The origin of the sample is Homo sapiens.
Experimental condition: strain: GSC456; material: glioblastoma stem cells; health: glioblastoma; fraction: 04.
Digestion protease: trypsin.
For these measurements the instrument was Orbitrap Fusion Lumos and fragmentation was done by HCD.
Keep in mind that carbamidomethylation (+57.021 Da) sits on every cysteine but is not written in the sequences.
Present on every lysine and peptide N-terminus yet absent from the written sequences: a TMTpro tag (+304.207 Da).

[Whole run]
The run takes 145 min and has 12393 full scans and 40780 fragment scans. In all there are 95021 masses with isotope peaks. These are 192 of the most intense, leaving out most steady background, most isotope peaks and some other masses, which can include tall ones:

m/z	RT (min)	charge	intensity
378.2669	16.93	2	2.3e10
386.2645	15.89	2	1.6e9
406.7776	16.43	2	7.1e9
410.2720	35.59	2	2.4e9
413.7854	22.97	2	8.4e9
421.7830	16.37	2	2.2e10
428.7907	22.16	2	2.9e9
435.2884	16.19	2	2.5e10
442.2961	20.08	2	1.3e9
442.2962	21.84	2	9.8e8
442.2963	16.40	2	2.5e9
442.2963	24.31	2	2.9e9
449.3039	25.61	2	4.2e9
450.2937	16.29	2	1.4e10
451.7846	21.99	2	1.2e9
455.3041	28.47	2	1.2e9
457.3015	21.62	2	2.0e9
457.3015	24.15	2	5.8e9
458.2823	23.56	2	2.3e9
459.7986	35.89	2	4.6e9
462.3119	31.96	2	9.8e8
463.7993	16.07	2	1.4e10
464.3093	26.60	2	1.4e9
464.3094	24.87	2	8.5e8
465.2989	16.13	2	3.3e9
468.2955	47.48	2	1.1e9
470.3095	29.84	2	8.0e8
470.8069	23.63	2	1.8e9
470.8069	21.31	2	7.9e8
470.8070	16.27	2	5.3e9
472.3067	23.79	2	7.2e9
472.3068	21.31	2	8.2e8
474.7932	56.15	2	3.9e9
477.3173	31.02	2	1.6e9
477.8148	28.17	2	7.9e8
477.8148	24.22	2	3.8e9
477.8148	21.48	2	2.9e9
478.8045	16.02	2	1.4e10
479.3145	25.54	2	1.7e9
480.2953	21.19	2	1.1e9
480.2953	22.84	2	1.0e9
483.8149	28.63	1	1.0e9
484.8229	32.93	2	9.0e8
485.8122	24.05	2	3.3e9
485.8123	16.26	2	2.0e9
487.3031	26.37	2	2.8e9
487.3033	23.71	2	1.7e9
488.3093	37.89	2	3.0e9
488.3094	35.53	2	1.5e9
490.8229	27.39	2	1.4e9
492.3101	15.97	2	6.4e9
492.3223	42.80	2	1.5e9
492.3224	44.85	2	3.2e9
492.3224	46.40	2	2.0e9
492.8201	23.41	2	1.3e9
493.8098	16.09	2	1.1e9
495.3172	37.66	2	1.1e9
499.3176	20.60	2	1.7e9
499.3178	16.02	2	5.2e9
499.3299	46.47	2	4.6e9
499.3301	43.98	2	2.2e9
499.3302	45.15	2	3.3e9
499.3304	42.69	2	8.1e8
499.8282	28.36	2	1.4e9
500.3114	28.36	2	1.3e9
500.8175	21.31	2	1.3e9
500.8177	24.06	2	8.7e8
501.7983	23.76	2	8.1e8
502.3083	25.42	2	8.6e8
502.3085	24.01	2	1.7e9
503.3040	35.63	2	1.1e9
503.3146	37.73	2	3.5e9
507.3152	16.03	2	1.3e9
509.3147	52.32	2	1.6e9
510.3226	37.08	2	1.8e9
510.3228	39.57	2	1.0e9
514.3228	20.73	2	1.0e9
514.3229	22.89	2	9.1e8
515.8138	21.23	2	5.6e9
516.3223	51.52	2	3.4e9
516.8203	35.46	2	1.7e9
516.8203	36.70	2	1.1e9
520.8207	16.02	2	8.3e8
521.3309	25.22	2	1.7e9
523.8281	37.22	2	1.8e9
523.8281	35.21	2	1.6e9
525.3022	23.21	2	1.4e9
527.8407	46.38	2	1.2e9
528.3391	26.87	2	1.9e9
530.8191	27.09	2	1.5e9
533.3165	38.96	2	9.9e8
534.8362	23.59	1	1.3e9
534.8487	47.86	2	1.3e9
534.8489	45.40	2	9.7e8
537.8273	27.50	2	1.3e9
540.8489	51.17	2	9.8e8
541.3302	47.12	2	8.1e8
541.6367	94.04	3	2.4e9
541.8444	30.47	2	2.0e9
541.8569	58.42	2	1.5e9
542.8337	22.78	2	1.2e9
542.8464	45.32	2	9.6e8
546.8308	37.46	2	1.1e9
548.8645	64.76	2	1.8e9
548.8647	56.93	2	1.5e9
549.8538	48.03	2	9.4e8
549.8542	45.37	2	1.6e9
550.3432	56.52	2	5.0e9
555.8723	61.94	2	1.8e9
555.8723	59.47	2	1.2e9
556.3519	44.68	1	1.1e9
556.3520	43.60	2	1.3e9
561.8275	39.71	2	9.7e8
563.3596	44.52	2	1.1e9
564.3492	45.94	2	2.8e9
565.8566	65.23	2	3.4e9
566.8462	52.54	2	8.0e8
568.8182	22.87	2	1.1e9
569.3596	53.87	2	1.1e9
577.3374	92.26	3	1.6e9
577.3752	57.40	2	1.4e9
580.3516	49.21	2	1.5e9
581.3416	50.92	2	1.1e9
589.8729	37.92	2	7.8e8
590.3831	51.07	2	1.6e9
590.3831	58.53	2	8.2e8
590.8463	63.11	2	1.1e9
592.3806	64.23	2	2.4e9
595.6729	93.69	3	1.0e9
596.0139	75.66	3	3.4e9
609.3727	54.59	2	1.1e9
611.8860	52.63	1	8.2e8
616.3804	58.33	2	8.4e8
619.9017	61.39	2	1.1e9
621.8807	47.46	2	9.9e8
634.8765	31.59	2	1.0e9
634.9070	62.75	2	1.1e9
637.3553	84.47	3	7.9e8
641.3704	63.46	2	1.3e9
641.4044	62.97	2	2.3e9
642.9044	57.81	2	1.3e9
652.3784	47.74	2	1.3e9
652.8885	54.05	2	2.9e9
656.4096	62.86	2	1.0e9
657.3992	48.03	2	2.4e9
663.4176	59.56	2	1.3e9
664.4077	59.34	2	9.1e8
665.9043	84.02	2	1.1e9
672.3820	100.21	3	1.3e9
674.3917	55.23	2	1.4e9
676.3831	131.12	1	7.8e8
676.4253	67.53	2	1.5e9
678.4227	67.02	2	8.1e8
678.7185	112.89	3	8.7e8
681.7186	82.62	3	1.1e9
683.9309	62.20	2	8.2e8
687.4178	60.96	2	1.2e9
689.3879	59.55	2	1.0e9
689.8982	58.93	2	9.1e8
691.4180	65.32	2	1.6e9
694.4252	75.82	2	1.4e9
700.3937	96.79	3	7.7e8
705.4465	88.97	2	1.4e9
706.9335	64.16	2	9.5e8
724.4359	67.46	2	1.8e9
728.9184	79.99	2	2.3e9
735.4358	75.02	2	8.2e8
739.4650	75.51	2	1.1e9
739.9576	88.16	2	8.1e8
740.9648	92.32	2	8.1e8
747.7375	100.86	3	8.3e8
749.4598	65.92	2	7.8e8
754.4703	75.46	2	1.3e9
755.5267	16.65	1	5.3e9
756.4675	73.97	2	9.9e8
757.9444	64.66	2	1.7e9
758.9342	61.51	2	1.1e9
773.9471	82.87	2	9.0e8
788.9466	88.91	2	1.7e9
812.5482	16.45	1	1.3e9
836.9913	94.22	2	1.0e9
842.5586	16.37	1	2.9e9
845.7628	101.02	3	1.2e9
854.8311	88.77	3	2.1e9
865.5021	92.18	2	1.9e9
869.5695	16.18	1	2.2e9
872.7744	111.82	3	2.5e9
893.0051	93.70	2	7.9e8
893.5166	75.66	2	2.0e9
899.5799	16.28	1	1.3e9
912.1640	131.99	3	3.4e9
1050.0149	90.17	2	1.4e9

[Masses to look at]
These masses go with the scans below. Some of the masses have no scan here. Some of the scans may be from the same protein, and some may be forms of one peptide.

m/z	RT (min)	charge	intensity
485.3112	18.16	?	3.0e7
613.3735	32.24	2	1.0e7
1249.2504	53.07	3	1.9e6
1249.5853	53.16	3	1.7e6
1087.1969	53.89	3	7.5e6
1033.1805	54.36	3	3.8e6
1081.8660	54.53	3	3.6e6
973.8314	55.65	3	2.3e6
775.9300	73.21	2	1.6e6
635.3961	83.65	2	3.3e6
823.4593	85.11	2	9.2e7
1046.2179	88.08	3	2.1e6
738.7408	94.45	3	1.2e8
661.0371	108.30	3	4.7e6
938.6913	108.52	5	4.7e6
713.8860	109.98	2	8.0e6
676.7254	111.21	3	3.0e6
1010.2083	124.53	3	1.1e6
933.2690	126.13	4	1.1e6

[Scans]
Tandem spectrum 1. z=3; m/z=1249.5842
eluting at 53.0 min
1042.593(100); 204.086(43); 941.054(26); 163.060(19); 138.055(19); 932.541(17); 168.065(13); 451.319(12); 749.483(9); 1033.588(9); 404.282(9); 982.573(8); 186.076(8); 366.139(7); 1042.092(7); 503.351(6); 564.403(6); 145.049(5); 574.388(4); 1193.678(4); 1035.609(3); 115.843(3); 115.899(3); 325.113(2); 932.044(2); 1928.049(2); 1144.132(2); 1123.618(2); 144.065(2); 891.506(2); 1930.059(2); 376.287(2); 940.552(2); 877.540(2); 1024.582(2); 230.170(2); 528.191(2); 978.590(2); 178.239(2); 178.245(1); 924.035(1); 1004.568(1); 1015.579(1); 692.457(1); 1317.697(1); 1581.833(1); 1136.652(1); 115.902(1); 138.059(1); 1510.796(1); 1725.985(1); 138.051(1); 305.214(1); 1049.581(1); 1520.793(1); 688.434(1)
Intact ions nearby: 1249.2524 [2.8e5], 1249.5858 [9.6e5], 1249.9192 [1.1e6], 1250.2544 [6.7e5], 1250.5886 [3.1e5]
Explained peaks: y1 = 451.319 | y2 = 564.403 | y3 = 692.457 | y4 = 749.483 | y5 = 877.540 | y6 = 978.590 | y7 = 1035.609 | y8 = 1136.652 | y9 = 1193.678 | b1 = 404.282 | b2 = 503.351 | b3 = 574.388 | b4 = 688.434 | b8 = 1004.568 | b11 = 1317.697 | a1 = 376.287 | ox HexNAc fragment = 138.055 | ox HexNAc fragment = 144.065 | ox HexNAc-2H2O = 168.065 | ox HexNAc-H2O = 186.076 | ox HexNAc = 204.086 | ox HexHexNAc = 366.139 | ox Hex2HexNAc = 528.191 | Y0++ = 941.054 | Y1++ = 1042.593 | Y2++ = 1144.132 | intact tag = 305.214
Possible sequences:
1) VVAN[+1864.6342]GTGTQGQLK picked at isotope +1 (good)

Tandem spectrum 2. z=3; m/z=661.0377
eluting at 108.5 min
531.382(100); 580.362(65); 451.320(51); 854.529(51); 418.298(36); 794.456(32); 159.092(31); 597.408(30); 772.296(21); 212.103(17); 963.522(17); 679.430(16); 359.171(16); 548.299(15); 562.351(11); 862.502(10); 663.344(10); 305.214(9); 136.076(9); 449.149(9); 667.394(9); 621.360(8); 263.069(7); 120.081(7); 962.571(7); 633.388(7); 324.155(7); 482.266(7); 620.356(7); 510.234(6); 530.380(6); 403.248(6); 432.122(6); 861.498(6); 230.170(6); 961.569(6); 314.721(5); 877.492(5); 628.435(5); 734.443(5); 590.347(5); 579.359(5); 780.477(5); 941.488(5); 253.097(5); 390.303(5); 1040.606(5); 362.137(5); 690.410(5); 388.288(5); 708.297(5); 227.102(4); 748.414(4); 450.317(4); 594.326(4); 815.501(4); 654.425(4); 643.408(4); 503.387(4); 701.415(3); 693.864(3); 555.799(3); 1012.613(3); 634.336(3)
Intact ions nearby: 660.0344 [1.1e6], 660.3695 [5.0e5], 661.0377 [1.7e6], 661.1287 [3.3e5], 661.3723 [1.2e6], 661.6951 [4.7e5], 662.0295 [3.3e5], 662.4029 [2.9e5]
Explained peaks: y1 = 451.320 | y2 = 580.362 | y3 = 679.430 | y4 = 794.456 | y5 = 941.488 | b1 = 418.298 | b2 = 531.382 | b3 = 628.435 | b5 = 854.529 | b6 = 1040.606 | y2-H2O = 562.351 | y5-CH4SO = 877.492 | a1 = 390.303 | a2 = 503.387 | a6 = 1012.613 | int. PE = 227.102 | int. M[+15.9949]D = 263.069 | int. PPE = 324.155 | int. M[+15.9949]DV = 362.137 | int. WM[+15.9949]D = 449.149 | int. PPEW = 510.234 | int. PPEWM[+15.9949]D = 772.296 | imm W = 159.092 | intact tag = 305.214
Possible sequences:
1) LLPPEWM[+15.9949]DVEK (firm)

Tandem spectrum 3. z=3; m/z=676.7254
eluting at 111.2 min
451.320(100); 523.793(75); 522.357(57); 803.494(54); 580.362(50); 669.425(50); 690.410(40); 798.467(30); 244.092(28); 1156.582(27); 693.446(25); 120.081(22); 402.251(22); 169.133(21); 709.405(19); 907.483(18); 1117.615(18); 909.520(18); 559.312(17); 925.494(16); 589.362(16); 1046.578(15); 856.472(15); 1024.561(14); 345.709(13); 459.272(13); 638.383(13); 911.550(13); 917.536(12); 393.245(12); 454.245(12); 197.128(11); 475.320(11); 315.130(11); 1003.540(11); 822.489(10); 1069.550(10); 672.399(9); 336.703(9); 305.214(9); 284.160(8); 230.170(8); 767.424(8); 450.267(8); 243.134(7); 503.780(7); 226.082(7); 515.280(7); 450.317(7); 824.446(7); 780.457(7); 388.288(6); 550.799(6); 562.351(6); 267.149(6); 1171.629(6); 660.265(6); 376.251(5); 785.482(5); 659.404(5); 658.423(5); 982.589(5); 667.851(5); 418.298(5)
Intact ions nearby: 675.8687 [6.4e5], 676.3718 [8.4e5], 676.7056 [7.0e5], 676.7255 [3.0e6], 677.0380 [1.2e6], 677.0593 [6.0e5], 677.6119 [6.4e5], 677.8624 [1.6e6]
Explained peaks: y1 = 451.320 | y2 = 522.357 | y3 = 669.425 | y4 = 798.467 | y5 = 911.550 | y6 = 982.589 | b1 = 376.251 | b2 = 475.320 | b3 = 589.362 | b4 = 690.410 | b5 = 803.494 | b6 = 917.536 | b7 = 1046.578 | b8 = 1117.615 | y4-H2O = 780.457 | b4-H2O = 672.399 | b5-H2O = 785.482 | int. NE-H2O = 226.082 | int. LE = 243.134 | int. NE = 244.092 | int. NEA = 315.130 | imm F = 120.081 | intact tag = 305.214
Possible sequences:
1) AVNTLNEALEFAK (firm)

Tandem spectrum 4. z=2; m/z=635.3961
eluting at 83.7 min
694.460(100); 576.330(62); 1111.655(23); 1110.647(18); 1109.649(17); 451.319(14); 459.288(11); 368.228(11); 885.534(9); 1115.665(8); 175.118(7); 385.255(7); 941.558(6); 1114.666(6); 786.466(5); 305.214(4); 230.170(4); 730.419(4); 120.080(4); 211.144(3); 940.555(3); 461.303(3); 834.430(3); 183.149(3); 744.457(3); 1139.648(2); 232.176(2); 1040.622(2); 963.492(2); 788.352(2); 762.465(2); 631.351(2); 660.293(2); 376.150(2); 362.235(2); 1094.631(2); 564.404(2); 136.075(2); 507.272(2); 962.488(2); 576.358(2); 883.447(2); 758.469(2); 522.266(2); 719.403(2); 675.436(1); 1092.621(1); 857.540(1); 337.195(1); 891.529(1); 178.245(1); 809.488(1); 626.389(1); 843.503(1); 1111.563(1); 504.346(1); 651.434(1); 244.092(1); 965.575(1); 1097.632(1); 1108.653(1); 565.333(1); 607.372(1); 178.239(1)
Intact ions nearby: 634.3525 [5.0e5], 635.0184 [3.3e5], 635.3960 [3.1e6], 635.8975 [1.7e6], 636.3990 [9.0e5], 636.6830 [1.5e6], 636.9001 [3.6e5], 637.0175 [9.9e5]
Explained peaks: y1 = 175.118 | y3 = 385.255 | y6 = 694.460 | y7 = 809.488 | b1 = 362.235 | b2 = 461.303 | b3 = 576.330 | b5 = 786.466 | b6 = 885.534 | y3-NH3 = 368.228 | y8-NH3 = 891.529 | a5 = 758.469 | a6 = 857.540 | prec-H2O++ = 626.389 | int. PL-CO = 183.149 | int. PL = 211.144 | intact tag = 305.214
Possible sequences:
1) GVDPLVPLR (firm)

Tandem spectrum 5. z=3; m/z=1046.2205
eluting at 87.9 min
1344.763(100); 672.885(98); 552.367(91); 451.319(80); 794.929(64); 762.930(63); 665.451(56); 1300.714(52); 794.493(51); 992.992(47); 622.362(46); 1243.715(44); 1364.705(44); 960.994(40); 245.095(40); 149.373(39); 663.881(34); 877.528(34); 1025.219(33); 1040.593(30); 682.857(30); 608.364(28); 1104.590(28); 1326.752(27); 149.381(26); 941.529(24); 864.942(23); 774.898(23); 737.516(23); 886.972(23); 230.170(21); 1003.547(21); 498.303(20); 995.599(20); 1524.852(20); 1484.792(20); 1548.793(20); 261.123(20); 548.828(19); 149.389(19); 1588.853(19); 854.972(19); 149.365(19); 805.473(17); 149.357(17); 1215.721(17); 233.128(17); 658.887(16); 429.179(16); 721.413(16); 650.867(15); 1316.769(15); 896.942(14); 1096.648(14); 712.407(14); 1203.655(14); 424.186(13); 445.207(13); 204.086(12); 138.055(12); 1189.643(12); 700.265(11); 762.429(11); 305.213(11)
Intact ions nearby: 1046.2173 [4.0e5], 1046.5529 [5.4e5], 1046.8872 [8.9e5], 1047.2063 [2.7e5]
Explained peaks: y1 = 451.319 | y2 = 552.367 | y3 = 665.451 | y4 = 794.493 | y5 = 941.529 | y6 = 1104.590 | y8 = 1364.705 | y8++ = 682.857 | y10 = 1548.793 | y10++ = 774.898 | y12++ = 896.942 | b1 = 737.516 | b3 = 995.599 | b3++ = 498.303 | b4 = 1096.648 | b4++ = 548.828 | b5 = 1243.715 | b5++ = 622.362 | b6 = 1344.763 | b6++ = 672.885 | b7++ = 721.413 | b8 = 1588.853 | b8++ = 794.929 | b10++ = 886.972 | y5-CH4SO = 877.528 | y6-CH4SO = 1040.593 | y7-CH4SO = 1203.655 | y8-CH4SO = 1300.714 | y10-CH4SO = 1484.792 | y12-CH4SO++ = 864.942 | b6-H2O = 1326.752 | b6-H2O++ = 663.881 | b7-H2O++ = 712.407 | b8-CH4SO = 1524.852 | a5 = 1215.721 | a6 = 1316.769 | int. PY-CO = 233.128 | int. PM[+15.9949] = 245.095 | int. PY = 261.123 | int. PYY = 424.186 | int. PM[+15.9949]PS = 429.179 | int. PSPY = 445.207 | int. PYYM[+15.9949]E = 700.265 | intact tag = 305.213
Possible sequences:
1) KEETFTPM[+15.9949]PSPYYM[+15.9949]ELTK (firm)

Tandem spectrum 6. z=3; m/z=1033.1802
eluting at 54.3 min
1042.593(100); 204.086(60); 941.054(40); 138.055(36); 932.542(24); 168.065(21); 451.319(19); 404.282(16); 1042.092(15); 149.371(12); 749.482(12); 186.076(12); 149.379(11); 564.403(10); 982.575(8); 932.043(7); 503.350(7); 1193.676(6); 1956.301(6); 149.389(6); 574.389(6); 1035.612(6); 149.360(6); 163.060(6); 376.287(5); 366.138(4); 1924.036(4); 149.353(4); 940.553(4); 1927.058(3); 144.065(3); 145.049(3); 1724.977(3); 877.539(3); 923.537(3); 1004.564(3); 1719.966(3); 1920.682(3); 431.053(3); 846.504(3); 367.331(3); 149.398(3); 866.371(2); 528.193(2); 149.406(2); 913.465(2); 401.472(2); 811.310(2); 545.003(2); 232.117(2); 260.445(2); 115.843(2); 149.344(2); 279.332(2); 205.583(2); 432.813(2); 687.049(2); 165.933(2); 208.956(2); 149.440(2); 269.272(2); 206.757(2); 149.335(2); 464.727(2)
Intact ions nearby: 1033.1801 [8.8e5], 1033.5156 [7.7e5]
Explained peaks: y1 = 451.319 | y2 = 564.403 | y4 = 749.482 | y5 = 877.539 | y7 = 1035.612 | y9 = 1193.676 | b1 = 404.282 | b2 = 503.350 | b3 = 574.389 | b6 = 846.504 | b8 = 1004.564 | a1 = 376.287 | ox HexNAc fragment = 138.055 | ox HexNAc fragment = 144.065 | ox HexNAc-2H2O = 168.065 | ox HexNAc-H2O = 186.076 | ox HexNAc = 204.086 | ox HexHexNAc = 366.138 | ox Hex2HexNAc = 528.193 | Y0++ = 941.054 | Y1++ = 1042.593
Possible sequences:
1) VVAN[+1216.4229]GTGTQGQLK (good)

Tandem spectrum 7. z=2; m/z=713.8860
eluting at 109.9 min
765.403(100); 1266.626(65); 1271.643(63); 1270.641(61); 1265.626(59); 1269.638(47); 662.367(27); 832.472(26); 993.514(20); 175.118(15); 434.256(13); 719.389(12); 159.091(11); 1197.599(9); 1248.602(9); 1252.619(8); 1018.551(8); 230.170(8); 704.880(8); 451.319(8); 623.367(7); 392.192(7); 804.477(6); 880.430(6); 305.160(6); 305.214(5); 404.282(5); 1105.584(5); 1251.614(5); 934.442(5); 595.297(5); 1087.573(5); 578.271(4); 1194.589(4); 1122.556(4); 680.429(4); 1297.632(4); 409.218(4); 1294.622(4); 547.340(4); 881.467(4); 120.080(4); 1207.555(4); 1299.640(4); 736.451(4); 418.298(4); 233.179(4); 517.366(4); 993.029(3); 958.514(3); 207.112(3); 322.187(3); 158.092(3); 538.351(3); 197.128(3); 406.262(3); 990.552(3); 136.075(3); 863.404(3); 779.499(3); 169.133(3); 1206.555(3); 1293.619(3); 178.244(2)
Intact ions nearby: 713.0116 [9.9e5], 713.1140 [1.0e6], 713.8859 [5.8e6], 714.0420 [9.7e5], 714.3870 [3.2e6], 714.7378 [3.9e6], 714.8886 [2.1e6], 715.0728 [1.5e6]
Explained peaks: y1 = 175.118 | y2 = 322.187 | y3 = 409.218 | y4 = 595.297 | y6 = 765.403 | y7 = 880.430 | y8 = 993.514 | b1 = 434.256 | b2 = 547.340 | b3 = 662.367 | b4 = 719.389 | b5 = 832.472 | b6 = 1018.551 | b7 = 1105.584 | y1-NH3 = 158.092 | y2-NH3 = 305.160 | y3-NH3 = 392.192 | y4-NH3 = 578.271 | y7-NH3 = 863.404 | b7-H2O = 1087.573 | a1 = 406.262 | a5 = 804.477 | a6 = 990.552 | prec-H2O++ = 704.880 | imm F = 120.080 | imm W = 159.091 | intact tag = 305.214
Possible sequences:
1) ELDGLWSFR (firm)

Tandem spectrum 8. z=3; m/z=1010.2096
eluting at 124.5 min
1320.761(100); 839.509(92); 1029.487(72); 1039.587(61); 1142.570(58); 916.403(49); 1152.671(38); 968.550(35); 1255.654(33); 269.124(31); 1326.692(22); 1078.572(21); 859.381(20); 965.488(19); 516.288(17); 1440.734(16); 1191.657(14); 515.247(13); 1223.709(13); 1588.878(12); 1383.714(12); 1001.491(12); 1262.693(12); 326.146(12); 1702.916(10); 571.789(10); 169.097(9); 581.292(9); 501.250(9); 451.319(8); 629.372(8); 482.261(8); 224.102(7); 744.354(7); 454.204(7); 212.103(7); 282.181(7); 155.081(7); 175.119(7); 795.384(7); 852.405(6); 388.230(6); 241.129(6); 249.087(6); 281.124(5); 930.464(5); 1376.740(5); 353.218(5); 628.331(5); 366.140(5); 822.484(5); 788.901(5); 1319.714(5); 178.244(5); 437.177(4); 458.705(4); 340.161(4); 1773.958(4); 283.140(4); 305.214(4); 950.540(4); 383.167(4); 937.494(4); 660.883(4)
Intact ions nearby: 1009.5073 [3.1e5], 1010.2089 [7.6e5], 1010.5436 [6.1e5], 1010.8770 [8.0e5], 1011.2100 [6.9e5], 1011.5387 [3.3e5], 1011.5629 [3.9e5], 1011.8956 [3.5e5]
Explained peaks: y1 = 175.119 | y3 = 388.230 | y4 = 516.288 | y5 = 629.372 | y7 = 839.509 | y8 = 968.550 | y9 = 1039.587 | y10 = 1152.671 | y11 = 1223.709 | y12 = 1320.761 | y12++ = 660.883 | y15 = 1588.878 | y17 = 1702.916 | y18 = 1773.958 | b2 = 581.292 | b3 = 744.354 | b4 = 859.381 | b5 = 916.403 | b6 = 1029.487 | b7 = 1142.570 | b8 = 1255.654 | b9 = 1326.692 | b10 = 1383.714 | b11 = 1440.734 | y7-NH3 = 822.484 | y8-H2O = 950.540 | b4-CH4SO = 795.384 | b5-CH4SO = 852.405 | b6-CH4SO = 965.488 | b7-CH4SO = 1078.572 | b8-CH4SO = 1191.657 | b9-CH4SO = 1262.693 | b10-CH4SO = 1319.714 | b11-CH4SO = 1376.740 | a6 = 1001.491 | int. GP = 155.081 | int. PA = 169.097 | int. NP = 212.103 | int. PGN = 269.124 | int. PAL = 282.181 | int. NPA = 283.140 | int. GPGN = 326.146 | int. GNPA = 340.161 | int. PALA = 353.218 | int. PALAE = 482.261 | intact tag = 305.214
Possible sequences:
1) M[+15.9949]EYDGILIAGGPGNPALAEPLIQNVR (firm)

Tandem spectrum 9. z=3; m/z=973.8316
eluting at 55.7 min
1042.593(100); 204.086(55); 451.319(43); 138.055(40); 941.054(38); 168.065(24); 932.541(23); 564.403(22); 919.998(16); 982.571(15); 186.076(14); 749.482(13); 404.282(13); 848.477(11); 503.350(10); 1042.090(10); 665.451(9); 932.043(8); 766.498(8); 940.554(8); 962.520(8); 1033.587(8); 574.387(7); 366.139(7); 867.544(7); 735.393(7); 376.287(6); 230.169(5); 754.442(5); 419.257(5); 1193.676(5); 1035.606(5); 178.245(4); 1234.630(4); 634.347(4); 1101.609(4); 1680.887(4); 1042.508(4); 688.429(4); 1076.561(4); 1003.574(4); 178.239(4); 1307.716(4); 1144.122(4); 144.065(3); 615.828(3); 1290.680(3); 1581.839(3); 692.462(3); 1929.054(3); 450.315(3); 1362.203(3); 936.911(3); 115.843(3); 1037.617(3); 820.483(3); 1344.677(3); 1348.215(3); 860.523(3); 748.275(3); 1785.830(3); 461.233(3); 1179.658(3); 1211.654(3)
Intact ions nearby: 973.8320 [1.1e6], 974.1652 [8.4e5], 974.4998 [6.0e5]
Explained peaks: y1 = 451.319 | y2 = 564.403 | y3 = 692.462 | y4 = 749.482 | y7 = 1035.606 | y9 = 1193.676 | y10 = 1307.716 | b1 = 404.282 | b2 = 503.350 | b3 = 574.387 | b4 = 688.429 | a1 = 376.287 | ox HexNAc fragment = 138.055 | ox HexNAc fragment = 144.065 | ox HexNAc-2H2O = 168.065 | ox HexNAc-H2O = 186.076 | ox HexNAc = 204.086 | ox HexHexNAc = 366.139 | Y0++ = 941.054 | Y1++ = 1042.593 | Y2++ = 1144.122
Possible sequences:
1) VVANGTGTQGQLK, glycosylated (about 1038 Da of glycan, composition uncertain) (good)

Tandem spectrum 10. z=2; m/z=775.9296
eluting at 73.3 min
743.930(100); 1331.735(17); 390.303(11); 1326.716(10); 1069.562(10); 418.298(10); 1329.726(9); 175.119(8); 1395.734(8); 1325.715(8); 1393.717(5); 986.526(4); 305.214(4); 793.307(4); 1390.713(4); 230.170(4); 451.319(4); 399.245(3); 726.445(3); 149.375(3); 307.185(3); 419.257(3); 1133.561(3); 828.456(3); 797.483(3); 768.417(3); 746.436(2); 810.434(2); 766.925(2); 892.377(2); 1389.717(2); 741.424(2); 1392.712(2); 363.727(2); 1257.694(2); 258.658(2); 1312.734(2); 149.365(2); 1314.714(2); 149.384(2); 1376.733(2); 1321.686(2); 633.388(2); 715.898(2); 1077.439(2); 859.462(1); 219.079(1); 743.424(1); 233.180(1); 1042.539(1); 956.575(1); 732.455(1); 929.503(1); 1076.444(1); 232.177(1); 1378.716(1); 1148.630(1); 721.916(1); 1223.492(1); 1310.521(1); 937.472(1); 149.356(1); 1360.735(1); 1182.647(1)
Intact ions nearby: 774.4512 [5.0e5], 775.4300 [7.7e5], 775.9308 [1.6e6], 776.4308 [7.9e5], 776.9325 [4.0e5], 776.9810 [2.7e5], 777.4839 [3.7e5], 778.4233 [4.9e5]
Explained peaks: y1 = 175.119 | y6 = 741.424 | y7 = 828.456 | y8 = 929.503 | y9 = 986.526 | y10 = 1133.561 | b1 = 418.298 | b5 = 810.434 | b8 = 1148.630 | b10 = 1376.733 | y10-CH4SO = 1069.562 | b5-CH4SO = 746.436 | b7-CH4SO = 956.575 | b10-CH4SO = 1312.734 | a1 = 390.303 | prec-CH4SO++ = 743.930 | prec-H2O++ = 766.925 | intact tag = 305.214
Possible sequences:
1) IM[+15.9949]GTSPLQIDR (firm)

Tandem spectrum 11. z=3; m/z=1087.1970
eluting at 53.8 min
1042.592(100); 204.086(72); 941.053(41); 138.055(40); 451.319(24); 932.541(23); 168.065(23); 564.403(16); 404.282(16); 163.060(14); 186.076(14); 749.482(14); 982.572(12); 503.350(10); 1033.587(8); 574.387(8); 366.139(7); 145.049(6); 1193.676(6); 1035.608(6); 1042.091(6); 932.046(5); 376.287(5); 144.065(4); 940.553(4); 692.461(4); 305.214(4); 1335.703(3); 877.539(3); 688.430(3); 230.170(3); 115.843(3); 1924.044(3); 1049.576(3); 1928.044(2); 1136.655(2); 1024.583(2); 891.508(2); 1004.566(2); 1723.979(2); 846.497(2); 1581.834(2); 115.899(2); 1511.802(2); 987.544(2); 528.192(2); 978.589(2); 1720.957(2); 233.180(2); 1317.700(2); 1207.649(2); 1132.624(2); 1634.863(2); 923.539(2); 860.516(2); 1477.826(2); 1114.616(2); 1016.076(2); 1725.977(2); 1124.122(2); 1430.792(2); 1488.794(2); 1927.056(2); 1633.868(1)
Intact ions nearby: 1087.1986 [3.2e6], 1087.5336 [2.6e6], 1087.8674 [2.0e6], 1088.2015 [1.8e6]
Explained peaks: y1 = 451.319 | y2 = 564.403 | y3 = 692.461 | y4 = 749.482 | y5 = 877.539 | y6 = 978.589 | y7 = 1035.608 | y8 = 1136.655 | y9 = 1193.676 | y12 = 1477.826 | b1 = 404.282 | b2 = 503.350 | b3 = 574.387 | b4 = 688.430 | b6 = 846.497 | b8 = 1004.566 | b9 = 1132.624 | b11 = 1317.700 | b12 = 1430.792 | y5-NH3 = 860.516 | b8-NH3 = 987.544 | b9-H2O = 1114.616 | a1 = 376.287 | ox HexNAc fragment = 138.055 | ox HexNAc fragment = 144.065 | ox HexNAc-2H2O = 168.065 | ox HexNAc-H2O = 186.076 | ox HexNAc = 204.086 | ox HexHexNAc = 366.139 | ox Hex2HexNAc = 528.192 | Y0++ = 941.053 | Y1++ = 1042.592 | intact tag = 305.214
Possible sequences:
1) VVAN[+1378.4757]GTGTQGQLK (good)

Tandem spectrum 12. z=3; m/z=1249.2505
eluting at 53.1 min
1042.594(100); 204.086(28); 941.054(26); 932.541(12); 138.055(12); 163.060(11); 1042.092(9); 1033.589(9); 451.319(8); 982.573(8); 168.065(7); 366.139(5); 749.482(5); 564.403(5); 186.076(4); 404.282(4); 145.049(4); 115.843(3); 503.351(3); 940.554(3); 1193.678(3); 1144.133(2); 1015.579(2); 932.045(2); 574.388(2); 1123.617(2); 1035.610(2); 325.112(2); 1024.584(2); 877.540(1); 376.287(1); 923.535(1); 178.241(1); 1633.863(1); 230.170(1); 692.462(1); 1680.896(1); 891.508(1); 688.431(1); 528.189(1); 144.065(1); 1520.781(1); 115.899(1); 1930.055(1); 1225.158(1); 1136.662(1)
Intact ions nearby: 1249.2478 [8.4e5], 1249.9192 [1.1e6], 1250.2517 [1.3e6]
Explained peaks: y1 = 451.319 | y2 = 564.403 | y3 = 692.462 | y4 = 749.482 | y5 = 877.540 | y7 = 1035.610 | y8 = 1136.662 | y9 = 1193.678 | b1 = 404.282 | b2 = 503.351 | b3 = 574.388 | b4 = 688.431 | a1 = 376.287 | ox HexNAc fragment = 138.055 | ox HexNAc fragment = 144.065 | ox HexNAc-2H2O = 168.065 | ox HexNAc-H2O = 186.076 | ox HexNAc = 204.086 | ox HexHexNAc = 366.139 | ox Hex2HexNAc = 528.189 | Y0++ = 941.054 | Y1++ = 1042.594 | Y2++ = 1144.133 | Y3++ = 1225.158
Possible sequences:
1) VVAN[+1864.6342]GTGTQGQLK (good)

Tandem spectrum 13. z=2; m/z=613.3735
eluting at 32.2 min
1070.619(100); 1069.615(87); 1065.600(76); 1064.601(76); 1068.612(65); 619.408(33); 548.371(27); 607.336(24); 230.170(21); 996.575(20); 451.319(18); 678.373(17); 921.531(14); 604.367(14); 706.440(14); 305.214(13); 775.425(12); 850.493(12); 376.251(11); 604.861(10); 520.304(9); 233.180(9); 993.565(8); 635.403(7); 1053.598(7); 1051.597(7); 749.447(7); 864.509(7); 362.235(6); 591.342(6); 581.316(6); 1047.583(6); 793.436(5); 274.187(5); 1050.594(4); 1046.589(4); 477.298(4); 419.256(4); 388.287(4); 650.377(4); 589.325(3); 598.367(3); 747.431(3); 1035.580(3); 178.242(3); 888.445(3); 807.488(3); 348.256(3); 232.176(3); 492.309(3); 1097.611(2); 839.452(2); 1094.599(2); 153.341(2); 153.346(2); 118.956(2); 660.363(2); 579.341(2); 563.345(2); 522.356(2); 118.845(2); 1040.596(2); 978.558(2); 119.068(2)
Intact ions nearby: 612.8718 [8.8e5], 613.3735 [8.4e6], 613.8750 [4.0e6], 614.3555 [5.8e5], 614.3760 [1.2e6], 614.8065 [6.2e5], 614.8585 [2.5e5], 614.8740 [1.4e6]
Explained peaks: y1 = 451.319 | y2 = 522.356 | y3 = 619.408 | y4 = 706.440 | y5 = 807.488 | y6 = 864.509 | b1 = 362.235 | b2 = 419.256 | b3 = 520.304 | b4 = 607.336 | b6 = 775.425 | b4-H2O = 589.325 | a3 = 492.309 | a4 = 579.341 | a6 = 747.431 | prec-H2O++ = 604.367 | prec-NH3++ = 604.861 | intact tag = 305.214
Possible sequences:
1) GGTSPAK (firm)

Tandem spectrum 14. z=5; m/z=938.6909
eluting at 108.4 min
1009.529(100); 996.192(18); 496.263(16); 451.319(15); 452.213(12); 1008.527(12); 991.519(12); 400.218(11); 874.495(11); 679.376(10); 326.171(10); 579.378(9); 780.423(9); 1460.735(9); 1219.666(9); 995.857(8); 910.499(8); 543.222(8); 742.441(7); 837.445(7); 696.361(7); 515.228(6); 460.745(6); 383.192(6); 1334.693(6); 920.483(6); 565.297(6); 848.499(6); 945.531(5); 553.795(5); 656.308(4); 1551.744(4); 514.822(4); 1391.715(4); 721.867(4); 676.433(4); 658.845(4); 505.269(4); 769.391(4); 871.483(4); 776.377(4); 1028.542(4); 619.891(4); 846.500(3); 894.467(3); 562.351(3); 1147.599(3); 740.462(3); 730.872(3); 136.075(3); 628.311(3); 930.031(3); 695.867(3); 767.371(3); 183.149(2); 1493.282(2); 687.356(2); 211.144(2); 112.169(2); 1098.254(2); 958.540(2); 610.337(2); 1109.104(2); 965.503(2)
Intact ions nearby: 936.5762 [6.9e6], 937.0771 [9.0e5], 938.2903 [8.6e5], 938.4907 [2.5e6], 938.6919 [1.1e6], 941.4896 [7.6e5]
Explained peaks: y1 = 451.319 | y2 = 579.378 | y3 = 742.441 | y4 = 871.483 | b3++ = 514.822 | b5++ = 619.891 | b6++ = 676.433 | b7++ = 740.462 | b9++ = 848.499 | b10++ = 930.031 | b11++ = 958.540 | b14++ = 1109.104 | b21++ = 1493.282 | b21+++ = 995.857 | b24+++ = 1098.254 | y2-NH3 = 562.351 | imm Y = 136.075 | b21+++ isotope = 996.192
Possible sequences:
1) YQKPIIQSEYGAETIAGFHQDPPLM[+15.9949]FTEEYQK picked at isotope +2 (good)

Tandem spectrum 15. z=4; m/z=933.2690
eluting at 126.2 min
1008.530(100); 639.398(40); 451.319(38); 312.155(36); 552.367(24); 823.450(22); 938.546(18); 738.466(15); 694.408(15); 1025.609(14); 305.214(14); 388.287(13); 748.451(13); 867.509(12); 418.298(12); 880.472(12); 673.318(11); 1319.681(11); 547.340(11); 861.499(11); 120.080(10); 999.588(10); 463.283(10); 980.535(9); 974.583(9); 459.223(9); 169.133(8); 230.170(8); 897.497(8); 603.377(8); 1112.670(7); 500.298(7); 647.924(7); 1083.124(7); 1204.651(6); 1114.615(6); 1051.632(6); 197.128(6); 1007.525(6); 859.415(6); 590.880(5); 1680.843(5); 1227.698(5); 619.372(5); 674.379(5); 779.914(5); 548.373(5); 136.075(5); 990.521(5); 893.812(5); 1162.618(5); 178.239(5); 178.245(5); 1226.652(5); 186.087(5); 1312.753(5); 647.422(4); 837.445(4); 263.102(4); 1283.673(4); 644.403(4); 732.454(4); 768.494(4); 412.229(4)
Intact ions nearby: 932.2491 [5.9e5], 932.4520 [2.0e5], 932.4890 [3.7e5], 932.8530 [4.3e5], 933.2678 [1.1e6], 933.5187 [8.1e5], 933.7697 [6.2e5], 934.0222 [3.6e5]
Explained peaks: y1 = 451.319 | y2 = 552.367 | y3 = 639.398 | y4 = 738.466 | y5 = 867.509 | y6 = 938.546 | y7 = 1051.632 | y13++ = 1025.609 | y14++ = 1083.124 | b1 = 418.298 | b2 = 547.340 | b3 = 694.408 | b4 = 823.450 | b5 = 880.472 | b6 = 1008.530 | b8 = 1204.651 | b9 = 1319.681 | b12 = 1680.843 | b15++ = 1162.618 | b16++ = 1226.652 | b17++ = 1283.673 | b6-H2O = 990.521 | a6 = 980.535 | int. PV-CO = 169.133 | int. GQ = 186.087 | int. PV = 197.128 | int. DF = 263.102 | int. PVD = 312.155 | int. PVDF = 459.223 | int. PNK = 644.403 | int. PVDFVD = 673.318 | int. PNKQNL = 999.588 | imm F = 120.080 | intact tag = 305.214
Possible sequences:
1) IEFEGQPVDFVDPNKQNLIAEVSTK (firm)

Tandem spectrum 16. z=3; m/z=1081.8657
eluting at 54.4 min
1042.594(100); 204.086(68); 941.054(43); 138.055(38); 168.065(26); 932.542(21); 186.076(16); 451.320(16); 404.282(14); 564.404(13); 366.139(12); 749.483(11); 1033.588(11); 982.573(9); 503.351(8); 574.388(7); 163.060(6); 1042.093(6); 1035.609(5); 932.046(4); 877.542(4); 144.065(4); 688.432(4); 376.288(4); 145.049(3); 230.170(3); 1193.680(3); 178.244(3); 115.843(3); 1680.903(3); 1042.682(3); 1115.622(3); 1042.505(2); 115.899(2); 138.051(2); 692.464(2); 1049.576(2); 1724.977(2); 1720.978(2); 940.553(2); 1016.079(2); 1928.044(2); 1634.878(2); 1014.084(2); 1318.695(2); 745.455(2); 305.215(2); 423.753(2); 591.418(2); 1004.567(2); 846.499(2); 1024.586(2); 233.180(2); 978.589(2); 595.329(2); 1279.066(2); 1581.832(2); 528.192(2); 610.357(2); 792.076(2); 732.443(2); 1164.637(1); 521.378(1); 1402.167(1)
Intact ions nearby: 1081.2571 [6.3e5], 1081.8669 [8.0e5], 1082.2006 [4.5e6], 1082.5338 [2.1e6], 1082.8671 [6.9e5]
Explained peaks: y1 = 451.320 | y2 = 564.404 | y3 = 692.464 | y4 = 749.483 | y5 = 877.542 | y6 = 978.589 | y7 = 1035.609 | y9 = 1193.680 | b1 = 404.282 | b2 = 503.351 | b3 = 574.388 | b4 = 688.432 | b5 = 745.455 | b6 = 846.499 | b8 = 1004.567 | a1 = 376.288 | ox HexNAc fragment = 138.055 | ox HexNAc fragment = 144.065 | ox HexNAc-2H2O = 168.065 | ox HexNAc-H2O = 186.076 | ox HexNAc = 204.086 | ox HexHexNAc = 366.139 | ox Hex2HexNAc = 528.192 | Y0++ = 941.054 | Y1++ = 1042.594 | intact tag = 305.215
Possible sequences:
1) VVAN[+1362.4808]GTGTQGQLK (good)

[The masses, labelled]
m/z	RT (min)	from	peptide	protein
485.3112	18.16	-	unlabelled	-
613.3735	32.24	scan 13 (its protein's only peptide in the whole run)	GGTSPAK	PLEKHH1 (or a close relative) (rests on one peptide)
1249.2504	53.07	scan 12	VVAN[+1864.6342]GTGTQGQLK	GUSB
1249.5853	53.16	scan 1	VVAN[+1864.6342]GTGTQGQLK picked at isotope +1	GUSB
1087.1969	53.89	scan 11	VVAN[+1378.4757]GTGTQGQLK	GUSB
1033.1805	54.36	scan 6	VVAN[+1216.4229]GTGTQGQLK	GUSB
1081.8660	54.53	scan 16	VVAN[+1362.4808]GTGTQGQLK	GUSB
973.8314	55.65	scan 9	VVANGTGTQGQLK carrying about 1038 Da of N-glycan of unsettled composition	GUSB
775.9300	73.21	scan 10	IM[+15.9949]GTSPLQIDR	CPS1
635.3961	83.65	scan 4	GVDPLVPLR	NAGK
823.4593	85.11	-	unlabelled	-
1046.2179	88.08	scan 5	KEETFTPM[+15.9949]PSPYYM[+15.9949]ELTK	GINS2
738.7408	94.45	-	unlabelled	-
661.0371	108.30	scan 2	LLPPEWM[+15.9949]DVEK	GINS2
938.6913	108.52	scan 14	YQKPIIQSEYGAETIAGFHQDPPLM[+15.9949]FTEEYQK picked at isotope +2	GUSB
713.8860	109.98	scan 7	ELDGLWSFR	GUSB
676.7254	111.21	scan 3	AVNTLNEALEFAK	CPS1
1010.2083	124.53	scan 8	M[+15.9949]EYDGILIAGGPGNPALAEPLIQNVR	CPS1
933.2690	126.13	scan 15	IEFEGQPVDFVDPNKQNLIAEVSTK	CPS1

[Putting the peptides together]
- Scans 1, 6, 7, 9, 11, 12, 14 and 16: 3 peptides of Beta-glucuronidase (GUSB, P08236). These scans cover residues 40-48, 269-281 and 532-563 of its 651 residues.
- Scans 2 and 5: 2 peptides of DNA replication complex GINS protein PSF2 (GINS2, Q9Y248). These scans cover residues 60-70 and 80-97 of its 185 residues.
- Scans 3, 8, 10 and 15: 4 peptides of Carbamoyl-phosphate synthase [ammonia], mitochondrial (CPS1, P31327). These scans cover residues 183-207, 254-279, 1075-1085 and 1108-1120 of its 1500 residues.